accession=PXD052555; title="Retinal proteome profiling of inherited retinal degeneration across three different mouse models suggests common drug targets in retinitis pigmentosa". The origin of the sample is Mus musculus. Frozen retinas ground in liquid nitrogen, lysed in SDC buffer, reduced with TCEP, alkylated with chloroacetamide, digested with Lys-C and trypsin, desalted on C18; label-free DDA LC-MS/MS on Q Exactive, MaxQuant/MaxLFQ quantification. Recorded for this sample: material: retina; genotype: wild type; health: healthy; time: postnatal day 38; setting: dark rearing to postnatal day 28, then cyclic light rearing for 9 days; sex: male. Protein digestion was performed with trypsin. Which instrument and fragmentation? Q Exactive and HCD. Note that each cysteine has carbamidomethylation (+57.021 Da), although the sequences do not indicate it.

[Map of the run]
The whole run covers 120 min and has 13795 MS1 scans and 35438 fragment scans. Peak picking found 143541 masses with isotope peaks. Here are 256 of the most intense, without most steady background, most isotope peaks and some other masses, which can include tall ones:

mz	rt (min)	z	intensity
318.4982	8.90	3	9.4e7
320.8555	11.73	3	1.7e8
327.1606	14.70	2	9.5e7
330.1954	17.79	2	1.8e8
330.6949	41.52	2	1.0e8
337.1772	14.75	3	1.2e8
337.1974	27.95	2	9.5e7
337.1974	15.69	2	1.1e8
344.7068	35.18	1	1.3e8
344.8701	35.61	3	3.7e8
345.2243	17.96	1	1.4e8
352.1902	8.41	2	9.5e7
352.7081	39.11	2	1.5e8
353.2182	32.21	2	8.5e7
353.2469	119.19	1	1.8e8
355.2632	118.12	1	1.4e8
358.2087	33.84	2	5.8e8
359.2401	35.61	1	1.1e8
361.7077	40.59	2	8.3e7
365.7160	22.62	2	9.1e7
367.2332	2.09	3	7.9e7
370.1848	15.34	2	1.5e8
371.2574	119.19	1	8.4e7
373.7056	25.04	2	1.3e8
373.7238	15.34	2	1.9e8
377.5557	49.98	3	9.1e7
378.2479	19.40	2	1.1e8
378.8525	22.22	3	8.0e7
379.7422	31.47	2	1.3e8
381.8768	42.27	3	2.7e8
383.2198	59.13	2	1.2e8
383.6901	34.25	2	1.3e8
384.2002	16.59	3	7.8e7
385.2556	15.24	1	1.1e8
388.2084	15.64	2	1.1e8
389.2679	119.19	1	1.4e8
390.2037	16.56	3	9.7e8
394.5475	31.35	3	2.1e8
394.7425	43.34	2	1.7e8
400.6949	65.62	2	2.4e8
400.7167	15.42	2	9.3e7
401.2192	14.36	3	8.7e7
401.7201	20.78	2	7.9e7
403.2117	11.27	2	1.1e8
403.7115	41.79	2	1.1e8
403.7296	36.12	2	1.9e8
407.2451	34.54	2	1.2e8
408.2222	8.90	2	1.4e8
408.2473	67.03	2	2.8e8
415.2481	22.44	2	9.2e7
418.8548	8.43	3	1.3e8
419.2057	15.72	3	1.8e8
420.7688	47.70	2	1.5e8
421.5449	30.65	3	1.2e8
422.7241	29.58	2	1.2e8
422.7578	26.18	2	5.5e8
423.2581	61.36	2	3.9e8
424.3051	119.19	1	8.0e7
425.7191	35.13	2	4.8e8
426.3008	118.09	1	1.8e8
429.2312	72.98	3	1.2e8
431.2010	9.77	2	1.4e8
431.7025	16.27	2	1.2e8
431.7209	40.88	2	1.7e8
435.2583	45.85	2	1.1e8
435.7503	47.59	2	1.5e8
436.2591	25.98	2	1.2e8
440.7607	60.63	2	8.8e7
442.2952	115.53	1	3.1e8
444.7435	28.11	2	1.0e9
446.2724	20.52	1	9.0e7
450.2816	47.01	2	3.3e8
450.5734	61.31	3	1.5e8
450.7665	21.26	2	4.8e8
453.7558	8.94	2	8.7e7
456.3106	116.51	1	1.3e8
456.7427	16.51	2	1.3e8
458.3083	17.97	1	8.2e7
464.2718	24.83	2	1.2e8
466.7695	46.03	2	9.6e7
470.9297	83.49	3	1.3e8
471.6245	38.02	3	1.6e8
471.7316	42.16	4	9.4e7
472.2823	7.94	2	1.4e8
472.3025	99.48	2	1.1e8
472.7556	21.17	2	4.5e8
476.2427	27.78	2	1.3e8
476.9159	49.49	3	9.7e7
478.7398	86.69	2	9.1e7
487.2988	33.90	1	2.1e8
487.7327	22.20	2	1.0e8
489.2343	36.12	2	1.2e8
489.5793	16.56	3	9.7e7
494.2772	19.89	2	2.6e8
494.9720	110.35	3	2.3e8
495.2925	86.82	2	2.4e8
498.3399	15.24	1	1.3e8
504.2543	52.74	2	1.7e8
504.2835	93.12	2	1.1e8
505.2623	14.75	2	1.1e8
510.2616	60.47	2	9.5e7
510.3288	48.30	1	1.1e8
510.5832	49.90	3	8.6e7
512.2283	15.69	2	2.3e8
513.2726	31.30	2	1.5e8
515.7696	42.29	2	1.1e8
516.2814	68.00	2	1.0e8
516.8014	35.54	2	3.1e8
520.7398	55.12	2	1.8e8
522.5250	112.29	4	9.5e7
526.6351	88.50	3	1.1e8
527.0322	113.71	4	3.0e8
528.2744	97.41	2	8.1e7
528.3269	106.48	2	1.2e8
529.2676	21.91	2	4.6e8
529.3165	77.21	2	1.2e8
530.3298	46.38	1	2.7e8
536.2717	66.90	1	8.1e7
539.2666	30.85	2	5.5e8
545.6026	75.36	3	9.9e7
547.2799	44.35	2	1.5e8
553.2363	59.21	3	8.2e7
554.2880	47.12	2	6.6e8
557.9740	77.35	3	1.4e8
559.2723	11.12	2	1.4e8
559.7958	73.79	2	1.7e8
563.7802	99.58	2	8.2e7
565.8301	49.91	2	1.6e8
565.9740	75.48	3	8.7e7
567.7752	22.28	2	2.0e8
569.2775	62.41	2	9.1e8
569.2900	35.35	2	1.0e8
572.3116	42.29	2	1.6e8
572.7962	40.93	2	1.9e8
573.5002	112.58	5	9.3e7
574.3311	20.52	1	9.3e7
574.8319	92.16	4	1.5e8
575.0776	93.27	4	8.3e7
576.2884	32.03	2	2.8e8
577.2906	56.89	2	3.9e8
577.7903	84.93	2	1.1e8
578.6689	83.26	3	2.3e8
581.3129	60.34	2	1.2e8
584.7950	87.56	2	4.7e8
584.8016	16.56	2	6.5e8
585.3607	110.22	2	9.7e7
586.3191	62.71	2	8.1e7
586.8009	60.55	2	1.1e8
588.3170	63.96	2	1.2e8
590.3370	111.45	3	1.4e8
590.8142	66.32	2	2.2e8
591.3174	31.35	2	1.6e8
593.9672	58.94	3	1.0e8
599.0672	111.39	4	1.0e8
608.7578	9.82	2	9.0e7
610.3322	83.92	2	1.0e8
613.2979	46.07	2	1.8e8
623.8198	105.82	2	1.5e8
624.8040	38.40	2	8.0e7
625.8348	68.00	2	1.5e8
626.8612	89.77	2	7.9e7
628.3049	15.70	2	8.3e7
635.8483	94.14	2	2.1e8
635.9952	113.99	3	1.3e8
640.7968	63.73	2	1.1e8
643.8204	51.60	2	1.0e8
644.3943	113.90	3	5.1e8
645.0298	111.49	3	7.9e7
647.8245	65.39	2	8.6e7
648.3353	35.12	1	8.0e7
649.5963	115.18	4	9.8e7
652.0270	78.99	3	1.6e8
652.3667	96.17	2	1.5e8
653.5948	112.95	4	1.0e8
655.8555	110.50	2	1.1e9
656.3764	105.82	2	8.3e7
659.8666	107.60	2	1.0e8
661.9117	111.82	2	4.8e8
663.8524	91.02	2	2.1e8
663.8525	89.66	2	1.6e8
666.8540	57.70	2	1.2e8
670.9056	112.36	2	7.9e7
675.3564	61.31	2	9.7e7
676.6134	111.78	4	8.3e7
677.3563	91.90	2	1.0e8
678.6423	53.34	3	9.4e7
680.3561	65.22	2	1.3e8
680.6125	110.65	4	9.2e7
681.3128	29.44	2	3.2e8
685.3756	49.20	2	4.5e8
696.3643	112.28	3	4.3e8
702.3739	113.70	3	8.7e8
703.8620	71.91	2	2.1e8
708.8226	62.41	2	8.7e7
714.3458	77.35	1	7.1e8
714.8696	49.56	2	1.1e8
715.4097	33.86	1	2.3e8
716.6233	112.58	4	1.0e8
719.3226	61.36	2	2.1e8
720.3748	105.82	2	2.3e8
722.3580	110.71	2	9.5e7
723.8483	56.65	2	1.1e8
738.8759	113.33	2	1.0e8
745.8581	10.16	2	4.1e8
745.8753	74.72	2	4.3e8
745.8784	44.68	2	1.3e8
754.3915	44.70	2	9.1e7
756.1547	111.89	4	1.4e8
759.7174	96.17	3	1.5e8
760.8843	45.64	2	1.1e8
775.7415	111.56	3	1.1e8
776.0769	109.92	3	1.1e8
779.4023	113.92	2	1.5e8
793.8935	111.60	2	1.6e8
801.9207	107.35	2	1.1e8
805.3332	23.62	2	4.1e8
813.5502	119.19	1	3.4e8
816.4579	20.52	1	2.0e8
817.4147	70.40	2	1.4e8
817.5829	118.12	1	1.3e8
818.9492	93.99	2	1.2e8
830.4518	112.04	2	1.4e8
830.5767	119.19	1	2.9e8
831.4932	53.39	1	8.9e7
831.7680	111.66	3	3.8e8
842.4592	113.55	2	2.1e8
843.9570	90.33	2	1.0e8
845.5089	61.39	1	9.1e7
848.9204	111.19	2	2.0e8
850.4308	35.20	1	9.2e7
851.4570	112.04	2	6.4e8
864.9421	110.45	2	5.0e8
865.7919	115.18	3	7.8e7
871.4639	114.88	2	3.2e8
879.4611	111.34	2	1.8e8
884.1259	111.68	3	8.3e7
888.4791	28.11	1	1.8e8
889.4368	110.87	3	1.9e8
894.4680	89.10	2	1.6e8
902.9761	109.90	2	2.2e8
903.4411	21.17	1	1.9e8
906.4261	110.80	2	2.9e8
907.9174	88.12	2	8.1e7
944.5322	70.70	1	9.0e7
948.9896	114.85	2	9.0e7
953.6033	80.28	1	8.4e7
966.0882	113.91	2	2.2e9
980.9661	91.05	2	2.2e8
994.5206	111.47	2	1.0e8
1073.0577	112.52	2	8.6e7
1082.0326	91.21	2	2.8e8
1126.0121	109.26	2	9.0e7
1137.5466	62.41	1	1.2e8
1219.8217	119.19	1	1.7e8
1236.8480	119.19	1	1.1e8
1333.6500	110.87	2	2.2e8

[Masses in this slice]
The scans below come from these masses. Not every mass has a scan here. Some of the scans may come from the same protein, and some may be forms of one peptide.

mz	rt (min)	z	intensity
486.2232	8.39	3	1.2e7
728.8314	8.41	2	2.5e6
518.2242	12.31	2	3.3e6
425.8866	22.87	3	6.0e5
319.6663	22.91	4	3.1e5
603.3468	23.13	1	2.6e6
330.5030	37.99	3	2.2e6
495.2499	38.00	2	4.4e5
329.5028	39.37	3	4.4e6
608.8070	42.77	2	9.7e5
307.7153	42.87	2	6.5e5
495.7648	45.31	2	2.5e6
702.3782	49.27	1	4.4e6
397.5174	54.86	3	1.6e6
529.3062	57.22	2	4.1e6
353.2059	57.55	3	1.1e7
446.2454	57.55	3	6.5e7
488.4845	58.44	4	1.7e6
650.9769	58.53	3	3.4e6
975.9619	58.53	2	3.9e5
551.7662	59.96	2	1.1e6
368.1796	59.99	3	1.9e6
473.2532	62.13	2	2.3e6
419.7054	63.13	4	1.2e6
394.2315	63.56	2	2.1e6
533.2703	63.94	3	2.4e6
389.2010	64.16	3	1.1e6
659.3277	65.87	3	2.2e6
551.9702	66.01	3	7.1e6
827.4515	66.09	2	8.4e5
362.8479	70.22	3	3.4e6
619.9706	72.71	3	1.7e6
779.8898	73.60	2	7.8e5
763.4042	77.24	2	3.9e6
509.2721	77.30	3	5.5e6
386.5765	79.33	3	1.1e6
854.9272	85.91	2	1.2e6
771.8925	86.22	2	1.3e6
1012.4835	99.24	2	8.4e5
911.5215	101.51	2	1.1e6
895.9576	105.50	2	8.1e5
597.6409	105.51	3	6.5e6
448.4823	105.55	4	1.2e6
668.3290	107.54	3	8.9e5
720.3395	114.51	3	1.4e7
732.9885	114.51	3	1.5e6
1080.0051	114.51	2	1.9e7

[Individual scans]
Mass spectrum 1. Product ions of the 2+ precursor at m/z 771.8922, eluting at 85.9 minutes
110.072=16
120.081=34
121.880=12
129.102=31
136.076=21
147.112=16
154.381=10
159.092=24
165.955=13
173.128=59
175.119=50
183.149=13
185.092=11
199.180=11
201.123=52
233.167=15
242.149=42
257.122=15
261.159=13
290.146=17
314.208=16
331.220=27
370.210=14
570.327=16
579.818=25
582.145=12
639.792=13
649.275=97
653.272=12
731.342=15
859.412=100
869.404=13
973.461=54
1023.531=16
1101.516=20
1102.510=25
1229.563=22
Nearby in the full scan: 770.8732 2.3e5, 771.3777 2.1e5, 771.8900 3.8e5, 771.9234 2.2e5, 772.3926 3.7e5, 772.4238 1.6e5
Labelled peaks:
* 175.119 = y1
* 290.146 = y2
* 649.275 = y5
* 859.412 = y7
* 973.461 = y8
* 1101.516 = y9
* 1229.563 = y10
* 201.123 = b2
* 314.208 = b3
* 570.327 = b5
* 173.128 = a2
* 242.149 = int. LQ
* 257.122 = int. QQ
* 370.210 = int. LQQ
Assignment: TVLQQNPIPMMDR
Probability correct: 0.99
Other contenders: none in contention
Protein: Rod cGMP-specific 3',5'-cyclic phosphodiesterase subunit alpha (Pde6a, P27664)

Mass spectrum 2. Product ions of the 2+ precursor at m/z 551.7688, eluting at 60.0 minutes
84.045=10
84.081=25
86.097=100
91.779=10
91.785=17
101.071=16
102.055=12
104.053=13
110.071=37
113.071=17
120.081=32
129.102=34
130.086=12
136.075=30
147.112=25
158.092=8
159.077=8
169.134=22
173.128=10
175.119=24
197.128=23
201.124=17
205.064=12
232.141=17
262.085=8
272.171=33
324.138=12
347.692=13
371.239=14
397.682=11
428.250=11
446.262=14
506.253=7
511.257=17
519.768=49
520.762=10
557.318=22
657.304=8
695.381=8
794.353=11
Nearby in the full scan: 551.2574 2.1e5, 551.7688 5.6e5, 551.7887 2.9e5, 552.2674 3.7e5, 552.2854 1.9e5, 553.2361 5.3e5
Labelled peaks:
* 175.119 = y1
* 272.171 = y2
* 371.239 = y3
* 557.318 = y4
* 347.692 = y5(2+)
* 205.064 = b2
* 262.085 = b3
* 158.092 = y1-NH3
* 519.768 = parent-CH4SO(2+)
* 104.053 = imm. M
* 110.071 = imm. H
* 120.081 = imm. F
Assignment: M[Oxidation]GGFHWVPR
Probability correct: 0.99
Other contenders: none in contention
Protein: Transcription elongation factor A protein-like 3 (Tceal3, Q8R0A5) (or a close relative)

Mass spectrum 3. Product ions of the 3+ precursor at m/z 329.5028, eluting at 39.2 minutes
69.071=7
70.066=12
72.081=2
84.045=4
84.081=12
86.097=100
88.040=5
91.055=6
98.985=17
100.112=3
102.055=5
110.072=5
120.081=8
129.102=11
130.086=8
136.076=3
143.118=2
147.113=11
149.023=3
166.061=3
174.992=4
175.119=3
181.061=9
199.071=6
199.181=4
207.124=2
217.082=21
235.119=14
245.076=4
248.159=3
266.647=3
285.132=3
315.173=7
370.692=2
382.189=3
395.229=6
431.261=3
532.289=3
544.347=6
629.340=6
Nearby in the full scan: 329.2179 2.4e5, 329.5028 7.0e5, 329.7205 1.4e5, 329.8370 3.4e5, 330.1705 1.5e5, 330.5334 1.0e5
Labelled peaks:
* 147.113 = y1
* 248.159 = y2
* 395.229 = y3
* 532.289 = y4
* 266.647 = y4(2+)
* 629.340 = y5
* 315.173 = y5(2+)
* 129.102 = y1-H2O
* 130.086 = y1-NH3
* 370.692 = y6-H2O(2+)
* 207.124 = int. PH-CO
* 217.082 = int. DE-CO
* 235.119 = int. PH
* 245.076 = int. DE
* 285.132 = int. HF
* 382.189 = int. PHF
* 70.066 = imm. P
* 84.045 = imm. E-H2O
* 84.081 = imm. K-NH3
* 86.097 = imm. L/I
* 88.040 = imm. D
* 102.055 = imm. E
* 110.072 = imm. H
* 120.081 = imm. F
Assignment: IDEPHFTK
Probability correct: 0.99
Other contenders: none in contention
Protein: Rod cGMP-specific 3',5'-cyclic phosphodiesterase subunit alpha (Pde6a, P27664)

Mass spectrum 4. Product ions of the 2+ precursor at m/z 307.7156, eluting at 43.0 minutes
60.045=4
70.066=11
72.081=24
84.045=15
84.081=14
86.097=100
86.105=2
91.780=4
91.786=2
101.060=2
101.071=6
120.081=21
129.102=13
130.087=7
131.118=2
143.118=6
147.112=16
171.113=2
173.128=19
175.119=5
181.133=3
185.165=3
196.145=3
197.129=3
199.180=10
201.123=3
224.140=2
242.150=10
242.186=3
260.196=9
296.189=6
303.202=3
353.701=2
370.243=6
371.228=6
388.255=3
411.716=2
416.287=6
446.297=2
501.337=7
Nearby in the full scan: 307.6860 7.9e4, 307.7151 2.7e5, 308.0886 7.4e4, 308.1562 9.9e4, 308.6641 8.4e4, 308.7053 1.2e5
Labelled peaks: none
Assignment: not identified

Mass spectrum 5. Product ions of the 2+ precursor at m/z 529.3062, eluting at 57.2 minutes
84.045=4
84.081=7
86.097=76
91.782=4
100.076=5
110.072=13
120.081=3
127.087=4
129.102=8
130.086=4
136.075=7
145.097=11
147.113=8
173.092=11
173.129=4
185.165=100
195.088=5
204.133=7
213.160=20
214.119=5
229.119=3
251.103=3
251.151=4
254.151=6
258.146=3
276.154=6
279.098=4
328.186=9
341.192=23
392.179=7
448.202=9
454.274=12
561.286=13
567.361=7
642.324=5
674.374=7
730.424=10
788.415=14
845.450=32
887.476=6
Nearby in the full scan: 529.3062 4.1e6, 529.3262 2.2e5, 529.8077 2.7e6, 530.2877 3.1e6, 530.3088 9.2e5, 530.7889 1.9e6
Labelled peaks:
* 147.113 = y1
* 204.133 = y2
* 341.192 = y3
* 454.274 = y4
* 567.361 = y5
* 730.424 = y6
* 845.450 = y7
* 213.160 = b2
* 328.186 = b3
* 129.102 = y1-H2O
* 130.086 = y1-NH3
* 185.165 = a2
* 195.088 = int. HG
* 229.119 = int. ID
* 251.103 = int. DY-CO
* 251.151 = int. LH
* 279.098 = int. DY
* 392.179 = int. IDY
* 84.081 = imm. K-NH3
* 86.097 = imm. L/I
* 110.072 = imm. H
* 136.075 = imm. Y
Assignment: VIDYILHGK
Probability correct: 0.99
Other contenders: none in contention
Protein: Rod cGMP-specific 3',5'-cyclic phosphodiesterase subunit alpha (Pde6a, P27664) (or a close relative)
Probably co-isolated: ATVNLLGDEK, 2+, precursor 530.29. Ions: b2 173.092, y2 276.154, y4 448.202, y5 561.286, y6 674.374, y7 788.415

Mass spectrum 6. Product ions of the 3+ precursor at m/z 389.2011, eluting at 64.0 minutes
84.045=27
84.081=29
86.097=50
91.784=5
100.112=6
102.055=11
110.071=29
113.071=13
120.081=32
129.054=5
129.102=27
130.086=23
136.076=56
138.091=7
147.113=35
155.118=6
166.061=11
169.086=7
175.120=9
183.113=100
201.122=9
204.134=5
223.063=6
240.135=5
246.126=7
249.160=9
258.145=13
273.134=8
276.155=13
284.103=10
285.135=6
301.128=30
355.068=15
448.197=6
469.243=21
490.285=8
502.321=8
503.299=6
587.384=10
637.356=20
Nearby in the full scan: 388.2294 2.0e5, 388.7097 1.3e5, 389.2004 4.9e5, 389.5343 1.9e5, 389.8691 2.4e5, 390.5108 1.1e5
Labelled peaks:
* 147.113 = y1
* 276.155 = y2
* 490.285 = y4
* 637.356 = y5
* 469.243 = y7(2+)
* 129.102 = y1-H2O
* 130.086 = y1-NH3
* 258.145 = y2-H2O
* 102.055 = a1
* 201.122 = a2
* 273.134 = int. YH-CO
* 285.135 = int. HF
* 301.128 = int. YH
* 448.197 = int. YHF
* 84.045 = imm. E-H2O
* 84.081 = imm. K-NH3
* 86.097 = imm. L/I
* 110.071 = imm. H
* 120.081 = imm. F
* 136.076 = imm. Y
Assignment: EVYHFTLEK
Probability correct: 0.95
Other contenders: none in contention
Protein: COP9 signalosome complex subunit 4 (Cops4, O88544)

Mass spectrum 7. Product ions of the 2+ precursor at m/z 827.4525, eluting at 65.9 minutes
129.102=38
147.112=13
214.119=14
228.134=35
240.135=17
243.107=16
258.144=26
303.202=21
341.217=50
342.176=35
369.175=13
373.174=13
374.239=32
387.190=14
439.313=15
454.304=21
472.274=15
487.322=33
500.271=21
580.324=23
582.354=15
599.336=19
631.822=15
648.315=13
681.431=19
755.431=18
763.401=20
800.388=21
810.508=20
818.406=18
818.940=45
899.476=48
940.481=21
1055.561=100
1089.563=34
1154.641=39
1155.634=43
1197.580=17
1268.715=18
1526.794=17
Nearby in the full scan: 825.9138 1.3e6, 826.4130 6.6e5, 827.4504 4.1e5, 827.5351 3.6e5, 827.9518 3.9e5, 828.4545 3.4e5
Labelled peaks:
* 147.112 = y1
* 580.324 = y4
* 899.476 = y7
* 1055.561 = y9
* 1154.641 = y10
* 763.401 = y13(2+)
* 258.144 = b2
* 387.190 = b3
* 500.271 = b4
* 599.336 = b5
* 755.431 = b7
* 129.102 = y1-H2O
* 240.135 = b2-H2O
* 369.175 = b3-H2O
* 472.274 = a4
* 818.940 = parent-NH3(2+)
* 228.134 = int. GVA
* 1155.634 = y10 iso1
Assignment: KEEIVGVATFYNRK
Probability correct: 0.99
Other contenders: none in contention
Protein: Rod cGMP-specific 3',5'-cyclic phosphodiesterase subunit alpha (Pde6a, P27664) (or a close relative)

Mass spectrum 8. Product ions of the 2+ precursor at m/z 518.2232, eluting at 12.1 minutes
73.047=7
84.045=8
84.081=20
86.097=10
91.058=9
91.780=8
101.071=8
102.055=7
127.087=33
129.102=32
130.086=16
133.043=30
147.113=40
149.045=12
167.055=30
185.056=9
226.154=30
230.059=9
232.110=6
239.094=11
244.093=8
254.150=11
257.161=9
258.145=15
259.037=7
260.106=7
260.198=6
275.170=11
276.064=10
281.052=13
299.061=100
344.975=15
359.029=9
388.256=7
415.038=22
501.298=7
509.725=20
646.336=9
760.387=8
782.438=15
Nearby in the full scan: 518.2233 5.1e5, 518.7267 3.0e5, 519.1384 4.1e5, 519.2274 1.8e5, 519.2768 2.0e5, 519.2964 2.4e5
Labelled peaks:
* 147.113 = y1
* 275.170 = y2
* 388.256 = y3
* 646.336 = y5
* 760.387 = y6
* 276.064 = b2
* 129.102 = y1-H2O
* 130.086 = y1-NH3
* 257.161 = y2-H2O
* 258.145 = y2-NH3
* 133.043 = a1
* 84.045 = imm. E-H2O
* 84.081 = imm. K-NH3
* 86.097 = imm. L/I
* 101.071 = imm. Q
* 102.055 = imm. E
Assignment: CDNEEIQK
Probability correct: 0.99
Other contenders: none in contention
Protein: Rod cGMP-specific 3',5'-cyclic phosphodiesterase subunit alpha (Pde6a, P27664)

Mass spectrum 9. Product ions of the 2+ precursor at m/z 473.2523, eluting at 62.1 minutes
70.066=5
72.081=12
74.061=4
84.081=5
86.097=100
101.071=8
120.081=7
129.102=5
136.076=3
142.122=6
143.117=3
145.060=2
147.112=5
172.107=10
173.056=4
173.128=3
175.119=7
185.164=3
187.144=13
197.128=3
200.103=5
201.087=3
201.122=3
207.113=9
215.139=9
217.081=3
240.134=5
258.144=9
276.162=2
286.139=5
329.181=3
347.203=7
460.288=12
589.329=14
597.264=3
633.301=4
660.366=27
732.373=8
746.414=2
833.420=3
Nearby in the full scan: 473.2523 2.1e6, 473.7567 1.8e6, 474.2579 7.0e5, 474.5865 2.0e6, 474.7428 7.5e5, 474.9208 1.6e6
Labelled peaks:
* 175.119 = y1
* 347.203 = y3
* 460.288 = y4
* 589.329 = y5
* 660.366 = y6
* 173.056 = b2
* 286.139 = b3
* 145.060 = a2
* 258.144 = a3
* 201.087 = int. AE
* 74.061 = imm. T
* 86.097 = imm. L/I
Assignment: N[Deamidated]GIAELATR
Probability correct: 0.98
Other contenders: none in contention
Protein: Rod cGMP-specific 3',5'-cyclic phosphodiesterase subunit alpha (Pde6a, P27664) (or a close relative)

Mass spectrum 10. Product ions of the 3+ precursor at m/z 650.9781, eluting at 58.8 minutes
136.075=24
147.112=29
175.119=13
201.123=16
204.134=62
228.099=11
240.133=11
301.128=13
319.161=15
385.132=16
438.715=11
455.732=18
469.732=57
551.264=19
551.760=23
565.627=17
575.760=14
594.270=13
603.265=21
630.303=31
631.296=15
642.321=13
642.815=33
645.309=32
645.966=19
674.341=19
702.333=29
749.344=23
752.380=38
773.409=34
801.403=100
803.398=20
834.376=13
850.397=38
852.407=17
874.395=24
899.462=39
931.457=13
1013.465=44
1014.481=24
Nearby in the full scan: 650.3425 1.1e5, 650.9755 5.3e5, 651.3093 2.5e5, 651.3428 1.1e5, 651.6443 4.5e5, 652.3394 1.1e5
Labelled peaks:
* 147.112 = y1
* 204.134 = y2
* 319.161 = y3
* 749.344 = y7
* 850.397 = y8
* 1013.465 = y9
* 575.760 = y10(2+)
* 603.265 = b5
* 702.333 = b6
* 801.403 = b7
* 469.732 = b8(2+)
* 551.264 = b9(2+)
* 630.303 = b11(2+)
* 874.395 = b15(2+)
* 674.341 = a6
* 773.409 = a7
* 301.128 = int. HY
* 136.075 = imm. Y
Assignment: RGQTCVVHYTGMLEDGK
Probability correct: 0.99
Other contenders: none in contention
Protein: Peptidyl-prolyl cis-trans isomerase FKBP1A (Fkbp1a, P26883)

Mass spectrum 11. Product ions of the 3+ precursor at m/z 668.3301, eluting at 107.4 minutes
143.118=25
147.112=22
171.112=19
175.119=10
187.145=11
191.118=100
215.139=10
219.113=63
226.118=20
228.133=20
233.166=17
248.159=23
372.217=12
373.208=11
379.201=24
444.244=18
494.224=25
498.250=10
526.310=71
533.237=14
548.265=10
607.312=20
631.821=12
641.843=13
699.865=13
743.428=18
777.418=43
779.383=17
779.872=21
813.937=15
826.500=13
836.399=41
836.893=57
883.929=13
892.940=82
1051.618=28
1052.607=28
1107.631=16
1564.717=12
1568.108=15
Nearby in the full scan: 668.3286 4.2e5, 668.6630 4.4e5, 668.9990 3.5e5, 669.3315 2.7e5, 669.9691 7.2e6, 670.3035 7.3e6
Labelled peaks:
* 147.112 = y1
* 248.159 = y2
* 379.201 = y3
* 494.224 = y4
* 607.312 = y5
* 777.418 = y7
* 641.843 = y11(2+)
* 779.383 = y13(2+)
* 836.399 = y14(2+)
* 892.940 = y15(2+)
* 219.113 = b2
* 883.929 = y15-H2O(2+)
* 191.118 = a2
* 228.133 = int. LN
Assignment: AFLNCDRYSVGLLDMTK
Probability correct: 0.99
Other contenders: none in contention
Protein: Rod cGMP-specific 3',5'-cyclic phosphodiesterase subunit alpha (Pde6a, P27664)
Probably co-isolated: GLIPQLIGVAPEK, 2+, precursor 667.91. Ions: b2 171.112, y3 373.208, y4 444.244, y8 826.500, y10 1051.618

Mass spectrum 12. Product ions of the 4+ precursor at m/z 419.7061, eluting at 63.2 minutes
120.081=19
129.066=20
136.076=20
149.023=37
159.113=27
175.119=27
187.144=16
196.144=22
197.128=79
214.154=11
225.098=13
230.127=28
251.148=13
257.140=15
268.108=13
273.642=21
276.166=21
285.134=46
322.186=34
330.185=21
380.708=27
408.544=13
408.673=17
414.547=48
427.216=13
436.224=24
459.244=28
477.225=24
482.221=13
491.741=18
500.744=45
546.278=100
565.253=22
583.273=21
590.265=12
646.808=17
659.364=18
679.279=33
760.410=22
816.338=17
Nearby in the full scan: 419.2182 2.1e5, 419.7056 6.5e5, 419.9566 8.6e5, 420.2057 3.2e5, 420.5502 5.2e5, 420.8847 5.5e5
Labelled peaks:
* 175.119 = y1
* 276.166 = y2
* 679.279 = y5
* 816.338 = y6
* 408.673 = y6(2+)
* 590.265 = y9(2+)
* 646.808 = y10(2+)
* 477.225 = y11(3+)
* 120.081 = imm. F
* 136.076 = imm. Y
Assignment: VFHLSYLHNCETR
Probability correct: 0.99
Other contenders: none in contention
Protein: Rod cGMP-specific 3',5'-cyclic phosphodiesterase subunit alpha (Pde6a, P27664)
Probably co-isolated: QIEETLSHFR, 3+, precursor 420.55. Ions: y2 322.186, y3 459.244, y4 546.278, y5 659.364, y6 760.410

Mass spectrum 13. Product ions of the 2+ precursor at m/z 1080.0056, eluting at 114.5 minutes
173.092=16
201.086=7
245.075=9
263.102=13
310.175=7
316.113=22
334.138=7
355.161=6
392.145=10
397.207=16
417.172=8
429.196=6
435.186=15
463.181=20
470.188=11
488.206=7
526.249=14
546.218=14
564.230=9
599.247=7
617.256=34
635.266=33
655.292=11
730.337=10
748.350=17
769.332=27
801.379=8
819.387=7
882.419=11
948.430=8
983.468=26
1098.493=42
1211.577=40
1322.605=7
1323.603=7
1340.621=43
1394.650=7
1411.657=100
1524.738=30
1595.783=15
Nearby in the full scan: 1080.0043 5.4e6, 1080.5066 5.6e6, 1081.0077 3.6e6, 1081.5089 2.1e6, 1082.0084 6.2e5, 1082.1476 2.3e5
Labelled peaks:
* 310.175 = y2
* 397.207 = y3
* 526.249 = y4
* 655.292 = y5
* 769.332 = y6
* 882.419 = y7
* 983.468 = y8
* 1098.493 = y9
* 1211.577 = y10
* 1340.621 = y11
* 1411.657 = y12
* 1524.738 = y13
* 1595.783 = y14
* 173.092 = b2
* 435.186 = b4
* 564.230 = b5
* 635.266 = b6
* 748.350 = b7
* 819.387 = b8
* 948.430 = b9
* 1322.605 = y11-H2O
* 1323.603 = y11-NH3
* 417.172 = b4-H2O
* 546.218 = b5-H2O
* 617.256 = b6-H2O
* 730.337 = b7-H2O
* 801.379 = b8-H2O
* 201.086 = int. EA
* 245.075 = int. DE
* 263.102 = int. FD
* 316.113 = int. DEA
* 334.138 = int. AFD
* 392.145 = int. FDE
* 429.196 = int. DEAI
* 463.181 = int. AFDE
Assignment: TAFDEAIAELDTLNEESYK
Probability correct: 0.99
Other contenders: none in contention
Protein: 14-3-3 protein beta/alpha (Ywhab, Q9CQV8)

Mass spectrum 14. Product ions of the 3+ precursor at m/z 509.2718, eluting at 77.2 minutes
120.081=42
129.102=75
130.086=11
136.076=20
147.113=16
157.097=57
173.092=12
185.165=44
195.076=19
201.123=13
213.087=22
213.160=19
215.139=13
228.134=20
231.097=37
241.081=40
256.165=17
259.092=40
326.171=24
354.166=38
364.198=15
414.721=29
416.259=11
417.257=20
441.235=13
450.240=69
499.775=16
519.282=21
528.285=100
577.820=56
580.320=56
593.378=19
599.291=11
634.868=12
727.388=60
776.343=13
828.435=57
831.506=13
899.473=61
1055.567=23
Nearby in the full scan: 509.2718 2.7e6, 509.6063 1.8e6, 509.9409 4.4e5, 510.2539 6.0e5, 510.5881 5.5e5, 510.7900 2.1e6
Compared with scan 7, the neutral mass is about 128.10 Da lighter. The peaks in common include scan 7's y1, y4, y7 and y9. Moved by the same mass: that scan's b3 to 259.092 (b2 here).
Labelled peaks:
* 147.113 = y1
* 417.257 = y3
* 580.320 = y4
* 727.388 = y5
* 364.198 = y5(2+)
* 828.435 = y6
* 414.721 = y6(2+)
* 899.473 = y7
* 450.240 = y7(2+)
* 499.775 = y8(2+)
* 1055.567 = y9
* 528.285 = y9(2+)
* 577.820 = y10(2+)
* 259.092 = b2
* 129.102 = y1-H2O
* 130.086 = y1-NH3
* 441.235 = y7-H2O(2+)
* 519.282 = y9-H2O(2+)
* 241.081 = b2-H2O
* 354.166 = b3-H2O
* 231.097 = a2
* 157.097 = int. VG
* 173.092 = int. AT
* 185.165 = int. IV-CO
* 213.160 = int. IV
* 228.134 = int. GVA
* 256.165 = int. VGV
* 120.081 = imm. F
* 136.076 = imm. Y
Assignment: EEIVGVATFYNRK
Probability correct: 0.99
Other contenders: none in contention
Protein: Rod cGMP-specific 3',5'-cyclic phosphodiesterase subunit alpha (Pde6a, P27664) (or a close relative)

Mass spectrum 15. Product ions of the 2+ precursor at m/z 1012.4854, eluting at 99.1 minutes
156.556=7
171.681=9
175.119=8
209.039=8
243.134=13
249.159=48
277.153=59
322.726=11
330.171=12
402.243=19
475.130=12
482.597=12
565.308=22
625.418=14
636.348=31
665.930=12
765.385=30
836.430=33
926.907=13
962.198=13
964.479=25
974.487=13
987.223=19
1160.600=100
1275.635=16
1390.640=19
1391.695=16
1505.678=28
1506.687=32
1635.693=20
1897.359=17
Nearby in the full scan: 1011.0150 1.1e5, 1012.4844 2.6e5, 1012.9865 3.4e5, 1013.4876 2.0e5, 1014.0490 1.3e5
Labelled peaks:
* 175.119 = y1
* 402.243 = y3
* 565.308 = y4
* 636.348 = y5
* 765.385 = y6
* 836.430 = y7
* 964.479 = y8
* 1160.600 = y10
* 1275.635 = y11
* 1390.640 = y12
* 1505.678 = y13
* 277.153 = b2
* 249.159 = a2
* 243.134 = int. LE
* 475.130 = int. EDDD
* 1506.687 = y13 iso1
Assignment: LYLEDDDPVQAEAYINR
Probability correct: 0.99
Other contenders: none in contention
Protein: COP9 signalosome complex subunit 4 (Cops4, O88544)

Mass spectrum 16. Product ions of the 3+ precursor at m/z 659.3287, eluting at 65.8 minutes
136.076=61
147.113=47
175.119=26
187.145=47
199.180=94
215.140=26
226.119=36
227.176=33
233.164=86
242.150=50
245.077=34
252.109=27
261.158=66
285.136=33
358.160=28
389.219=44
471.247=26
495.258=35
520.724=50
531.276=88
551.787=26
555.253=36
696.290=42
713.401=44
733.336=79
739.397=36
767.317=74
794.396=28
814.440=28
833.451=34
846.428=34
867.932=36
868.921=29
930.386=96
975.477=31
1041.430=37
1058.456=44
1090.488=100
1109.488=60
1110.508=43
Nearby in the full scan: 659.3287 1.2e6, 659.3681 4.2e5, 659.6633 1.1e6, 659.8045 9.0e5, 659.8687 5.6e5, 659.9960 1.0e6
Labelled peaks:
* 147.113 = y1
* 261.158 = y2
* 495.258 = y4
* 1109.488 = y9
* 555.253 = y9(2+)
* 794.396 = y13(2+)
* 867.932 = y14(2+)
* 242.150 = b2
* 389.219 = b3
* 739.397 = b6
* 136.076 = imm. Y
Assignment: LQFHNVKPECLDAYNK
Probability correct: 0.90
Other contenders: none in contention
Protein: Protein NipSnap homolog 2 (Nipsnap2, O55126)
Probably co-isolated: LLDELSDPEASK, 2+, precursor 658.83. Ions: b2 227.176, b4 471.247, y5 531.276, y7 733.336, y8 846.428, y10 1090.488

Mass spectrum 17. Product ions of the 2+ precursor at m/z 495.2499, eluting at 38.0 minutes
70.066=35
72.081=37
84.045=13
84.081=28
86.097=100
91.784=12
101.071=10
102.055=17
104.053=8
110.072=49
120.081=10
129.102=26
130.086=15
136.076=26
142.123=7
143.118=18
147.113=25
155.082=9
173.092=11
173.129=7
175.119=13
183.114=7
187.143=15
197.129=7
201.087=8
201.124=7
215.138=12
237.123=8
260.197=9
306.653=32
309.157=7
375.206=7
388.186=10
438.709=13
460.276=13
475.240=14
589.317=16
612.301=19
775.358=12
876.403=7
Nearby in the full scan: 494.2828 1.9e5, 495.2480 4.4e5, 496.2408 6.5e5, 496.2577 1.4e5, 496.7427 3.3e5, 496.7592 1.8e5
Labelled peaks:
* 175.119 = y1
* 475.240 = y3
* 612.301 = y4
* 306.653 = y4(2+)
* 775.358 = y5
* 388.186 = y5(2+)
* 876.403 = y6
* 438.709 = y6(2+)
* 215.138 = b2
* 197.129 = b2-H2O
* 187.143 = a2
* 86.097 = imm. L/I
* 110.072 = imm. H
* 136.076 = imm. Y
Assignment: ITYHNWR
Probability correct: 0.99
Other contenders: none in contention
Protein: Rod cGMP-specific 3',5'-cyclic phosphodiesterase subunit alpha (Pde6a, P27664) (or a close relative)

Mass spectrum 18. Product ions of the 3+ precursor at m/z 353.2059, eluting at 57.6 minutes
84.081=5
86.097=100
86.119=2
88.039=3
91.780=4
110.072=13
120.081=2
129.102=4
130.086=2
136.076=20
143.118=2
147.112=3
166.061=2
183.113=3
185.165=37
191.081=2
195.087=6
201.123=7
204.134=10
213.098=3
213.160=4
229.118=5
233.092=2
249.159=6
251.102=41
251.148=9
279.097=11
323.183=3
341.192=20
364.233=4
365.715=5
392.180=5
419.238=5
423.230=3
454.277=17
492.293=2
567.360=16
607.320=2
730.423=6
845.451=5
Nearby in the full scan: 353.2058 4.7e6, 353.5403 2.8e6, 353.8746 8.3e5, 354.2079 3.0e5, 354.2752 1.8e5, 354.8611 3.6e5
Same neutral mass as scan 5, in a different charge state and at about the same time. The peaks in common include that scan's b2, y1, y2, y3, y4, y5, y6 and y7.
Labelled peaks:
* 147.112 = y1
* 204.134 = y2
* 341.192 = y3
* 454.277 = y4
* 567.360 = y5
* 730.423 = y6
* 365.715 = y6(2+)
* 845.451 = y7
* 423.230 = y7(2+)
* 213.160 = b2
* 129.102 = y1-H2O
* 130.086 = y1-NH3
* 323.183 = y3-H2O
* 185.165 = a2
* 195.087 = int. HG
* 201.123 = int. ID-CO
* 229.118 = int. ID
* 251.102 = int. DY-CO
* 251.148 = int. LH
* 279.097 = int. DY
* 364.233 = int. ILH
* 392.180 = int. IDY
* 84.081 = imm. K-NH3
* 86.097 = imm. L/I
* 88.039 = imm. D
* 110.072 = imm. H
* 136.076 = imm. Y
Assignment: VIDYILHGK
Probability correct: 0.99
Other contenders: none in contention
Protein: Rod cGMP-specific 3',5'-cyclic phosphodiesterase subunit alpha (Pde6a, P27664) (or a close relative)

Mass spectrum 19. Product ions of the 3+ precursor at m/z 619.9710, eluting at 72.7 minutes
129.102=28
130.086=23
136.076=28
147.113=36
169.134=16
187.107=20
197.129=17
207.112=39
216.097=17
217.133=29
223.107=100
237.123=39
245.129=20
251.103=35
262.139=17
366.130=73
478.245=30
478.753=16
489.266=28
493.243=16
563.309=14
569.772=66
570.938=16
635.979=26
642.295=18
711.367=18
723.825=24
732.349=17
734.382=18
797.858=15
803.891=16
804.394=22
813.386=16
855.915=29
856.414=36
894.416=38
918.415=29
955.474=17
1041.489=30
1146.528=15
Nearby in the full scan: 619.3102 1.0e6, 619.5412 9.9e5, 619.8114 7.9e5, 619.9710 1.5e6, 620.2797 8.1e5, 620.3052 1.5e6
Labelled peaks:
* 147.113 = y1
* 262.139 = y2
* 489.266 = y5
* 732.349 = y7
* 918.415 = y9
* 1146.528 = y11
* 642.295 = y12(2+)
* 855.915 = y16(2+)
* 129.102 = y1-H2O
* 130.086 = y1-NH3
* 803.891 = y15-NH3(2+)
* 207.112 = a2
* 804.394 = y15-NH3(2+) iso1
* 856.414 = y16(2+) iso1
Assignment: FSQVLHDIGENEGGIDK
Probability correct: 0.99
Other contenders: none in contention
Protein: 1,4-alpha-glucan-branching enzyme (Gbe1, Q9D6Y9)

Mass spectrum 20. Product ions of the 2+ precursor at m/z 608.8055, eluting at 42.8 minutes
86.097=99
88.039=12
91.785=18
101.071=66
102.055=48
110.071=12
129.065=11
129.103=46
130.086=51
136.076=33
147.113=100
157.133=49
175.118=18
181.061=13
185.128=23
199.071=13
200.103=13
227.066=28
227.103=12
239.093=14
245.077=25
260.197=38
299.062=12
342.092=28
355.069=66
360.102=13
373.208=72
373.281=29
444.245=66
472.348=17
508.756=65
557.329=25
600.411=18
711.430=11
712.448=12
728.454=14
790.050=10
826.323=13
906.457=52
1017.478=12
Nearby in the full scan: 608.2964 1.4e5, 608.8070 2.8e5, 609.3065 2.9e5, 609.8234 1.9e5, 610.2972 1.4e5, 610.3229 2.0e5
Labelled peaks:
* 147.113 = y1
* 260.197 = y2
* 373.281 = y3
* 472.348 = y4
* 600.411 = y5
* 245.077 = b2
* 360.102 = b3
* 129.103 = y1-H2O
* 130.086 = y1-NH3
* 227.066 = b2-H2O
* 342.092 = b3-H2O
* 826.323 = b7-H2O
* 102.055 = a1
* 86.097 = imm. L/I
* 88.039 = imm. D
* 101.071 = imm. Q
Assignment: EDDEQQVIIK
Probability correct: 0.99
Other contenders: none in contention
Protein: DmX-like protein 2 (Dmxl2, Q8BPN8)

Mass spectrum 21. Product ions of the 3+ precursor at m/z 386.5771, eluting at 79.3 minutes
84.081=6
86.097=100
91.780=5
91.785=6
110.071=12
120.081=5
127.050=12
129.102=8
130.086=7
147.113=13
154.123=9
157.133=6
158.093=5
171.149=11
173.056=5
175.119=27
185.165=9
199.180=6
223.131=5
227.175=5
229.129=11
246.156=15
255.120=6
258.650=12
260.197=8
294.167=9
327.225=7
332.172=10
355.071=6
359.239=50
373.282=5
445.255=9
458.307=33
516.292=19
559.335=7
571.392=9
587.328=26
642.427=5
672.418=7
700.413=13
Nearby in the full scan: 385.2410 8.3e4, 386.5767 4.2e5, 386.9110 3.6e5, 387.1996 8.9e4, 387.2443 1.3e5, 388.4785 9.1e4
Labelled peaks:
* 175.119 = y1
* 246.156 = y2
* 359.239 = y3
* 458.307 = y4
* 571.392 = y5
* 642.427 = y6
* 332.172 = b3
* 445.255 = b4
* 223.131 = b4(2+)
* 516.292 = b5
* 258.650 = b5(2+)
* 587.328 = b6
* 294.167 = b6(2+)
* 700.413 = b7
* 158.093 = y1-NH3
* 229.129 = y2-NH3
* 559.335 = a6
* 672.418 = a7
* 86.097 = imm. L/I
* 110.071 = imm. H
Assignment: PPHLAALVLAR
Probability correct: 0.99
Other contenders: none in contention
Protein: N-acylneuraminate cytidylyltransferase (Cmas, Q99KK2)

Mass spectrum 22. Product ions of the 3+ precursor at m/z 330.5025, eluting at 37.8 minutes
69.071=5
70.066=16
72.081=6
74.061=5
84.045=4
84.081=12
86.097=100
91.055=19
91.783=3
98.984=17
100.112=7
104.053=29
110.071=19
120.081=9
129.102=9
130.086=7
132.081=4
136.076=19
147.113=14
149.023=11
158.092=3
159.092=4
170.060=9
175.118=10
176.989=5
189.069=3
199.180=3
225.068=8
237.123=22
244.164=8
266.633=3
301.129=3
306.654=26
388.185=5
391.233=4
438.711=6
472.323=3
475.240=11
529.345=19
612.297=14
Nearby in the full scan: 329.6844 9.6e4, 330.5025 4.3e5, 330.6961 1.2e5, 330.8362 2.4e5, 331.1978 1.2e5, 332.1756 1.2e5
The same neutral mass as scan 17, at another charge and at about the same time. Shared peaks include scan 17's y1, y3, y4, y4(2+), y5(2+) and y6(2+).
Labelled peaks:
* 175.118 = y1
* 475.240 = y3
* 612.297 = y4
* 306.654 = y4(2+)
* 388.185 = y5(2+)
* 438.711 = y6(2+)
* 158.092 = y1-NH3
* 301.129 = int. YH
* 74.061 = imm. T
* 86.097 = imm. L/I
* 110.071 = imm. H
* 136.076 = imm. Y
* 159.092 = imm. W
Assignment: ITYHNWR
Probability correct: 0.99
Other contenders: none in contention
Protein: Rod cGMP-specific 3',5'-cyclic phosphodiesterase subunit alpha (Pde6a, P27664) (or a close relative)

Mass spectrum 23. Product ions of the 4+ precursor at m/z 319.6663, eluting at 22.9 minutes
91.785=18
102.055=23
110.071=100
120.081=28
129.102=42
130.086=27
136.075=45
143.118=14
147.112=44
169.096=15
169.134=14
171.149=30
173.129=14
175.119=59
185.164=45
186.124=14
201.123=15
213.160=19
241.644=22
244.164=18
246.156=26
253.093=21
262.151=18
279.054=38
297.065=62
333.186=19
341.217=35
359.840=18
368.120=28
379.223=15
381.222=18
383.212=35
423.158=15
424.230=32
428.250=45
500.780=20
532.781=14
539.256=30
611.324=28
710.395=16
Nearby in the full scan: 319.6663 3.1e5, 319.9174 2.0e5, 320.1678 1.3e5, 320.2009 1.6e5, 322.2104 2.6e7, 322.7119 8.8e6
Labelled peaks:
* 175.119 = y1
* 246.156 = y2
* 383.212 = y3
* 241.644 = y4(2+)
* 611.324 = y5
* 710.395 = y6
* 424.230 = y7(2+)
* 539.256 = y9(2+)
* 359.840 = y9(3+)
* 171.149 = a2
* 368.120 = int. DDH
* 102.055 = imm. E
* 110.071 = imm. H
Assignment: VVDDHVEVHAR
Probability correct: 0.99
Other contenders: none in contention
Protein: Heat shock protein beta-6 (Hspb6, Q5EBG6)

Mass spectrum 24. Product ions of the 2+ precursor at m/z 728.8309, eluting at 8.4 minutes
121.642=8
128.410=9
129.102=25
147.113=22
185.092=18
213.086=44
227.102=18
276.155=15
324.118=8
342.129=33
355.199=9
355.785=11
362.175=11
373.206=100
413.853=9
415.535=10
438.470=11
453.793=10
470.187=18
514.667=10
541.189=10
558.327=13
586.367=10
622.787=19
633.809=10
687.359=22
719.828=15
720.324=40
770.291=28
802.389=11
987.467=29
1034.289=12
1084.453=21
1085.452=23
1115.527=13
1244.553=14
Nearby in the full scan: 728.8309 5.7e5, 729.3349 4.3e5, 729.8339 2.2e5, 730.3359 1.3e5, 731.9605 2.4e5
Labelled peaks:
* 147.113 = y1
* 276.155 = y2
* 373.206 = y3
* 558.327 = y5
* 687.359 = y6
* 802.389 = y7
* 987.467 = y9
* 1115.527 = y10
* 1244.553 = y11
* 622.787 = y11(2+)
* 213.086 = b2
* 342.129 = b3
* 470.187 = b4
* 770.291 = b7
* 1084.453 = b10
* 129.102 = y1-H2O
* 355.199 = y3-H2O
* 324.118 = b3-H2O
* 185.092 = a2
* 719.828 = parent-H2O(2+)
* 720.324 = parent-NH3(2+)
* 227.102 = int. PE
* 1085.452 = b10 iso1
Assignment: PDEQGQDEGKPEK
Probability correct: 0.99
Other contenders: none in contention
Protein: Transcription elongation factor A protein-like 3 (Tceal3, Q8R0A5)

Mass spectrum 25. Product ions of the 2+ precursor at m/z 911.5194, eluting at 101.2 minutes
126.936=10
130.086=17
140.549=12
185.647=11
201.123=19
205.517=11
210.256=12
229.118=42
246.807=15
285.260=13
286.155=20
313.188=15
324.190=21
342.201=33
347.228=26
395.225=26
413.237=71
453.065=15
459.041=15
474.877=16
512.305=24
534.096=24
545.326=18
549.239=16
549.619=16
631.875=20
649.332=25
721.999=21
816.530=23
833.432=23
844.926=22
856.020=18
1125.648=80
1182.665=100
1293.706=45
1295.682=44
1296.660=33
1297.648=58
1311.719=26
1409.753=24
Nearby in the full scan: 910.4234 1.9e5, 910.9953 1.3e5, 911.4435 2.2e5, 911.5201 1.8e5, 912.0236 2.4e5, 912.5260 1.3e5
Labelled peaks:
* 347.228 = y3
* 816.530 = y8
* 1125.648 = y11
* 1182.665 = y12
* 229.118 = b2
* 342.201 = b3
* 413.237 = b4
* 512.305 = b5
* 130.086 = y1-NH3
* 1293.706 = y13-NH3
* 324.190 = b3-H2O
* 395.225 = b4-H2O
* 201.123 = a2
Assignment: EVIAVQGPPDGTVLVSIK
Probability correct: 0.90
Other contenders: none in contention
Protein: Synaptojanin-1 (Synj1, Q8CHC4)

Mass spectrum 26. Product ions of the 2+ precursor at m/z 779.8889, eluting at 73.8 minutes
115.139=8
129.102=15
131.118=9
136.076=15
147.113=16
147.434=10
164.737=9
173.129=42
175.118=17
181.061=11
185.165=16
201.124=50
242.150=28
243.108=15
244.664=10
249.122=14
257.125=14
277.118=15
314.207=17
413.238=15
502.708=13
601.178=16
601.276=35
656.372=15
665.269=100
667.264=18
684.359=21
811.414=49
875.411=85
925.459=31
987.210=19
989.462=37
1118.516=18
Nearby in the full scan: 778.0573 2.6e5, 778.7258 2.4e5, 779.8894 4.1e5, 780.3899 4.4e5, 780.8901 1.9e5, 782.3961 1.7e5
Compared with scan 1, the neutral mass is about 15.99 Da heavier. Recurring here: scan 1's b2, b3 and y1. Shifted by that mass: that scan's y5 to 665.269, y7 to 875.411, y8 to 989.462.
Labelled peaks:
* 175.118 = y1
* 665.269 = y5
* 875.411 = y7
* 989.462 = y8
* 201.124 = b2
* 314.207 = b3
* 684.359 = b6
* 601.276 = y5-CH4SO
* 811.414 = y7-CH4SO
* 925.459 = y8-CH4SO
* 173.129 = a2
* 656.372 = a6
* 242.150 = int. LQ
* 243.108 = int. QN
* 257.125 = int. QQ
Assignment: TVLQQNPIPMM[Oxidation]DR
Probability correct: 0.50
Other contenders: TVLQQNPIPM[Oxidation]MDR (0.45)
Localization is not certain.
Protein: Rod cGMP-specific 3',5'-cyclic phosphodiesterase subunit alpha (Pde6a, P27664)

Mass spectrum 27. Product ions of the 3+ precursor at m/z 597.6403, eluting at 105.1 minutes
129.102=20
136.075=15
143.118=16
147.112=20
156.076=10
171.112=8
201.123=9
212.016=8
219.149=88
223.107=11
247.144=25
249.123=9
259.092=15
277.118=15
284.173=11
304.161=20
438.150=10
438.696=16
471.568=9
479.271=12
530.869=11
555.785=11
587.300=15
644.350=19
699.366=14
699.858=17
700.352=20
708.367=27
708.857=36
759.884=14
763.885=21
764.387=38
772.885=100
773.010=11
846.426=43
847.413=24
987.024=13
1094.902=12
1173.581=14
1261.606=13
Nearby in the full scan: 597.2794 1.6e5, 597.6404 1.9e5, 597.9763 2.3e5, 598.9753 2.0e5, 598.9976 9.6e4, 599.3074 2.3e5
Labelled peaks:
* 147.112 = y1
* 284.173 = y2
* 479.271 = y7(2+)
* 1173.581 = y9
* 587.300 = y9(2+)
* 708.367 = y11(2+)
* 772.885 = y12(2+)
* 846.426 = y13(2+)
* 247.144 = b2
* 129.102 = y1-H2O
* 699.366 = y11-H2O(2+)
* 699.858 = y11-NH3(2+)
* 763.885 = y12-H2O(2+)
* 764.387 = y12-NH3(2+)
* 219.149 = a2
* 249.123 = int. FE-CO
* 259.092 = int. EE
* 277.118 = int. FE
Assignment: VFEELTDIERQFHK
Probability correct: 0.99
Other contenders: none in contention
Protein: Rod cGMP-specific 3',5'-cyclic phosphodiesterase subunit alpha (Pde6a, P27664) (or a close relative)

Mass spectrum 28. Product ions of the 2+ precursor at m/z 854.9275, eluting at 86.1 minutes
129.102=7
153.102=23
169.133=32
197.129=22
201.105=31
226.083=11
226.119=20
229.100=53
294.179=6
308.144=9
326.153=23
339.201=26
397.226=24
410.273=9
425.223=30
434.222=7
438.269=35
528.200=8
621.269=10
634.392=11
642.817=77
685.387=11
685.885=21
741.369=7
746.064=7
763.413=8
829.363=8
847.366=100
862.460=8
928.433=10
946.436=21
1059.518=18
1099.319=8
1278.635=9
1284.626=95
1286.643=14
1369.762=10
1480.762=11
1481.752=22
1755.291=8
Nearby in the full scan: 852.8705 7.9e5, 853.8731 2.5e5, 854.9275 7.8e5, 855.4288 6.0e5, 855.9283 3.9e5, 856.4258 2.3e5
Labelled peaks:
* 621.269 = y5
* 847.366 = y7
* 946.436 = y8
* 1059.518 = y9
* 1284.626 = y11
* 642.817 = y11(2+)
* 1480.762 = y13
* 229.100 = b2
* 326.153 = b3
* 425.223 = b4
* 763.413 = b7
* 129.102 = y1-H2O
* 829.363 = y7-H2O
* 928.433 = y8-H2O
* 308.144 = b3-H2O
* 201.105 = a2
* 397.226 = a4
* 169.133 = int. PV-CO
* 197.129 = int. PV
* 226.119 = int. PQ
* 294.179 = int. PVP
* 339.201 = int. PQL
* 438.269 = int. VPQL
* 634.392 = int. PVPQLV
Assignment: PMPVPQLVPETEDEK
Probability correct: 0.99
Other contenders: none in contention
Protein: Cytosolic acyl coenzyme A thioester hydrolase (Acot7, Q91V12)

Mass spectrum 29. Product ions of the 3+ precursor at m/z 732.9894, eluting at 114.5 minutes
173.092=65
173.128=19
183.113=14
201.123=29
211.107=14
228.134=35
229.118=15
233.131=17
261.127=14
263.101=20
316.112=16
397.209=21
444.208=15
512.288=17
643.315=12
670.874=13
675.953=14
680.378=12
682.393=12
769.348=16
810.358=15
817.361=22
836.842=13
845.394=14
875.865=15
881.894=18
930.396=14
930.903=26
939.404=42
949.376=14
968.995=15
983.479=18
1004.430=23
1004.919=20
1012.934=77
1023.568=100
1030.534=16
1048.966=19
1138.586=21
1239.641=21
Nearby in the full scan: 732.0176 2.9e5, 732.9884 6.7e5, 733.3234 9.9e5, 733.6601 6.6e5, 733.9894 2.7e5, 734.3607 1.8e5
Labelled peaks:
* 397.209 = y3
* 769.348 = y6
* 983.479 = y8
* 817.361 = y14(2+)
* 881.894 = y15(2+)
* 939.404 = y16(2+)
* 1012.934 = y17(2+)
* 173.092 = b2
* 930.396 = y16-H2O(2+)
* 930.903 = y16-NH3(2+)
* 1004.430 = y17-NH3(2+)
* 316.112 = int. DEA
* 444.208 = int. DTLN
Assignment: TAFDEAIAELDTLNEESYK, carrying a calcium ion in place of two protons (+37.947 Da) at an undetermined site
Probability correct: 0.40
Other contenders: none in contention
Protein: 14-3-3 protein beta/alpha (Ywhab, Q9CQV8), if the peptide is right

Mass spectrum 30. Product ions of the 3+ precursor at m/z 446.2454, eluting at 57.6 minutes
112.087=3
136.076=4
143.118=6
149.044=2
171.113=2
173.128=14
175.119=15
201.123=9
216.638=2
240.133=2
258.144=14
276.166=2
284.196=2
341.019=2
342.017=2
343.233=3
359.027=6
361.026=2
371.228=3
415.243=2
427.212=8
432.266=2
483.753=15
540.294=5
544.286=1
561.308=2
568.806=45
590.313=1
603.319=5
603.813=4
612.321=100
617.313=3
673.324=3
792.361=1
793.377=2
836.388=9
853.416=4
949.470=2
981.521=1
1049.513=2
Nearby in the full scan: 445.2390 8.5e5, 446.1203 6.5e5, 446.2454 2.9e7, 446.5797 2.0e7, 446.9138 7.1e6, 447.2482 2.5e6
Labelled peaks:
* 175.119 = y1
* 483.753 = y8(2+)
* 540.294 = y9(2+)
* 258.144 = b3
* 371.228 = b4
* 836.388 = b8
* 949.470 = b9
* 240.133 = b3-H2O
* 343.233 = a4
* 112.087 = imm. R-NH3
Assignment: VGTLSFCALGRR
Probability correct: 0.60
Other contenders: VTGLSFCALGRR (0.30)
The order of two neighbouring residues is in doubt.
Protein: Uncharacterized protein (Rnasel, Q8BIY0), if the peptide is right

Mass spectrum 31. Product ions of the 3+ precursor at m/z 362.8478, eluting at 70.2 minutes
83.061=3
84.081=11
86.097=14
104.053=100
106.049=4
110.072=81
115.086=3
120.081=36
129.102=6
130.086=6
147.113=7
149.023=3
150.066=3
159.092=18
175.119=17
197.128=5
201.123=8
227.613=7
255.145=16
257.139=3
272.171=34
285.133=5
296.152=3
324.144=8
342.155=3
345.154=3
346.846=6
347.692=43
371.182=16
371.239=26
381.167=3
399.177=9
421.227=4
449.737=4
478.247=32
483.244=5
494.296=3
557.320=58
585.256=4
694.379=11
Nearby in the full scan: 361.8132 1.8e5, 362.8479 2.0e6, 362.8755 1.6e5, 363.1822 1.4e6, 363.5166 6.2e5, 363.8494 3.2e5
Relative to scan 2, this peptide measures about 16.00 Da lighter. Shared peaks include scan 2's y1, y2, y3, y4 and y5(2+).
Labelled peaks:
* 175.119 = y1
* 272.171 = y2
* 371.239 = y3
* 557.320 = y4
* 694.379 = y5
* 347.692 = y5(2+)
* 421.227 = y6(2+)
* 449.737 = y7(2+)
* 478.247 = y8(2+)
* 255.145 = y2-NH3
* 399.177 = b7-H2O(2+)
* 197.128 = int. VP
* 257.139 = int. FH-CO
* 285.133 = int. FH
* 296.152 = int. HW-CO
* 324.144 = int. HW
* 342.155 = int. GFH
* 104.053 = imm. M
* 110.072 = imm. H
* 120.081 = imm. F
* 159.092 = imm. W
Assignment: MGGFHWVPR
Probability correct: 0.99
Other contenders: none in contention
Protein: Transcription elongation factor A protein-like 3 (Tceal3, Q8R0A5) (or a close relative)

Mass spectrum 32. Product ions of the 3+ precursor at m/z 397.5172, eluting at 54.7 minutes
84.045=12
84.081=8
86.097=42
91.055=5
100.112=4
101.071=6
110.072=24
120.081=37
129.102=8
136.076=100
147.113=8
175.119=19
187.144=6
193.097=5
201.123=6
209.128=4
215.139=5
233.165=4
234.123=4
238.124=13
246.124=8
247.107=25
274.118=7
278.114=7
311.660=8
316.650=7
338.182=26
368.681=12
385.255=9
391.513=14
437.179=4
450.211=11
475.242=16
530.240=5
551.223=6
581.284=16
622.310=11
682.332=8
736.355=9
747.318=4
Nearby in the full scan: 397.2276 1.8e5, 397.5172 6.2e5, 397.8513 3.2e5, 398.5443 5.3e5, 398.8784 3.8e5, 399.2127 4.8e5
Labelled peaks:
* 175.119 = y1
* 338.182 = y2
* 475.242 = y3
* 238.124 = y3(2+)
* 622.310 = y4
* 311.660 = y4(2+)
* 736.355 = y5
* 368.681 = y5(2+)
* 246.124 = y5(3+)
* 450.211 = y6(2+)
* 274.118 = b2-H2O
* 437.179 = b3-H2O
* 551.223 = b4-H2O
* 101.071 = a1
* 391.513 = parent-H2O(3+)
* 278.114 = int. YN
* 84.045 = imm. Q-NH3
* 110.072 = imm. H
* 120.081 = imm. F
* 136.076 = imm. Y
Assignment: QYYNFHYR
Probability correct: 0.99
Other contenders: none in contention
Protein: Rod cGMP-specific 3',5'-cyclic phosphodiesterase subunit alpha (Pde6a, P27664)

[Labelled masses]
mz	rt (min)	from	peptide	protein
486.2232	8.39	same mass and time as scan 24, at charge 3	PDEQGQDEGKPEK	Tceal3
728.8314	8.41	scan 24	PDEQGQDEGKPEK	Tceal3
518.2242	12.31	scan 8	CDNEEIQK	Pde6a
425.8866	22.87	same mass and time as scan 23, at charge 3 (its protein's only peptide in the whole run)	VVDDHVEVHAR	Hspb6 (rests on one peptide)
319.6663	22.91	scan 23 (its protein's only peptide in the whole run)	VVDDHVEVHAR	Hspb6 (rests on one peptide)
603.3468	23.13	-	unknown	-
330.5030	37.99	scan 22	ITYHNWR	Pde6a (or a close relative)
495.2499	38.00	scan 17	ITYHNWR	Pde6a (or a close relative)
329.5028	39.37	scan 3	IDEPHFTK	Pde6a
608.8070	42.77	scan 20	EDDEQQVIIK	Dmxl2
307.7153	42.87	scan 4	unknown	-
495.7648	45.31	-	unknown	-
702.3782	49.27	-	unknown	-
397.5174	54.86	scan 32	QYYNFHYR	Pde6a
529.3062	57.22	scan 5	VIDYILHGK	Pde6a (or a close relative)
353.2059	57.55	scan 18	VIDYILHGK	Pde6a (or a close relative)
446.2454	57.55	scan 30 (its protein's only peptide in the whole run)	VGTLSFCALGRR (uncertain)	Rnasel, if the peptide is right (rests on one peptide)
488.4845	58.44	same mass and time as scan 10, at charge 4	RGQTCVVHYTGMLEDGK	Fkbp1a
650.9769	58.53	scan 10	RGQTCVVHYTGMLEDGK	Fkbp1a
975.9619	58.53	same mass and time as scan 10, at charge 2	RGQTCVVHYTGMLEDGK	Fkbp1a
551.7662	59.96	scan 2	M[Oxidation]GGFHWVPR	Tceal3 (or a close relative)
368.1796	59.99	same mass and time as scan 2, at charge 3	M[Oxidation]GGFHWVPR	Tceal3 (or a close relative)
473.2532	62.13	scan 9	N[Deamidated]GIAELATR	Pde6a (or a close relative)
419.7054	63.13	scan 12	VFHLSYLHNCETR	Pde6a
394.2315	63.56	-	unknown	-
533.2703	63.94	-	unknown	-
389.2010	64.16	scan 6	EVYHFTLEK	Cops4
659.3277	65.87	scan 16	LQFHNVKPECLDAYNK	Nipsnap2
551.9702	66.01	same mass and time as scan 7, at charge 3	KEEIVGVATFYNRK	Pde6a (or a close relative)
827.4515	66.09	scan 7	KEEIVGVATFYNRK	Pde6a (or a close relative)
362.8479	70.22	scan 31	MGGFHWVPR	Tceal3 (or a close relative)
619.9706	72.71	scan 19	FSQVLHDIGENEGGIDK	Gbe1
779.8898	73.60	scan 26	TVLQQNPIPMM[Oxidation]DR (site uncertain)	Pde6a
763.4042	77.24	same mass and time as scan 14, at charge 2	EEIVGVATFYNRK	Pde6a (or a close relative)
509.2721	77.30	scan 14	EEIVGVATFYNRK	Pde6a (or a close relative)
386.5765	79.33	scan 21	PPHLAALVLAR	Cmas
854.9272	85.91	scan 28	PMPVPQLVPETEDEK	Acot7
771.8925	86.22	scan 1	TVLQQNPIPMMDR	Pde6a
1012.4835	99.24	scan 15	LYLEDDDPVQAEAYINR	Cops4
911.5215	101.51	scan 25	EVIAVQGPPDGTVLVSIK	Synj1
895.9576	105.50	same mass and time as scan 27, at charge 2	VFEELTDIERQFHK	Pde6a (or a close relative)
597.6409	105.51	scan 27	VFEELTDIERQFHK	Pde6a (or a close relative)
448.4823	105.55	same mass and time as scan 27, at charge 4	VFEELTDIERQFHK	Pde6a (or a close relative)
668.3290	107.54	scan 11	AFLNCDRYSVGLLDMTK	Pde6a
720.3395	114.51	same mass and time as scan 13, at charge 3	TAFDEAIAELDTLNEESYK	Ywhab
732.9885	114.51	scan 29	TAFDEAIAELDTLNEESYK with a calcium ion in place of two protons (+37.947 Da) (unlocalised) (only a guess)	Ywhab, if the peptide is right
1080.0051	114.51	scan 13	TAFDEAIAELDTLNEESYK	Ywhab

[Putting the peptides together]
- Scans 1, 3, 5, 7, 8, 9, 11, 12, 14, 17, 18, 22, 26, 27 and 32: 12 peptides of Rod cGMP-specific 3',5'-cyclic phosphodiesterase subunit alpha (Pde6a, P27664). These scans cover residues 22-29, 103-111, 198-205, 224-236, 248-261, 268-284, 318-326, 394-407, 460-467, 556-562 and 751-763 of its 859 residues. 6 of the peptides could also come from a close relative.
- Scans 2, 24 and 31: 2 peptides of Transcription elongation factor A protein-like 3 (Tceal3, Q8R0A5). These scans cover residues 55-67 and 158-166 of its 200 residues. 1 of the peptides could also come from a close relative.
- Scans 6 and 15: 2 peptides of COP9 signalosome complex subunit 4 (Cops4, O88544). These scans cover residues 83-91 and 154-170 of its 406 residues.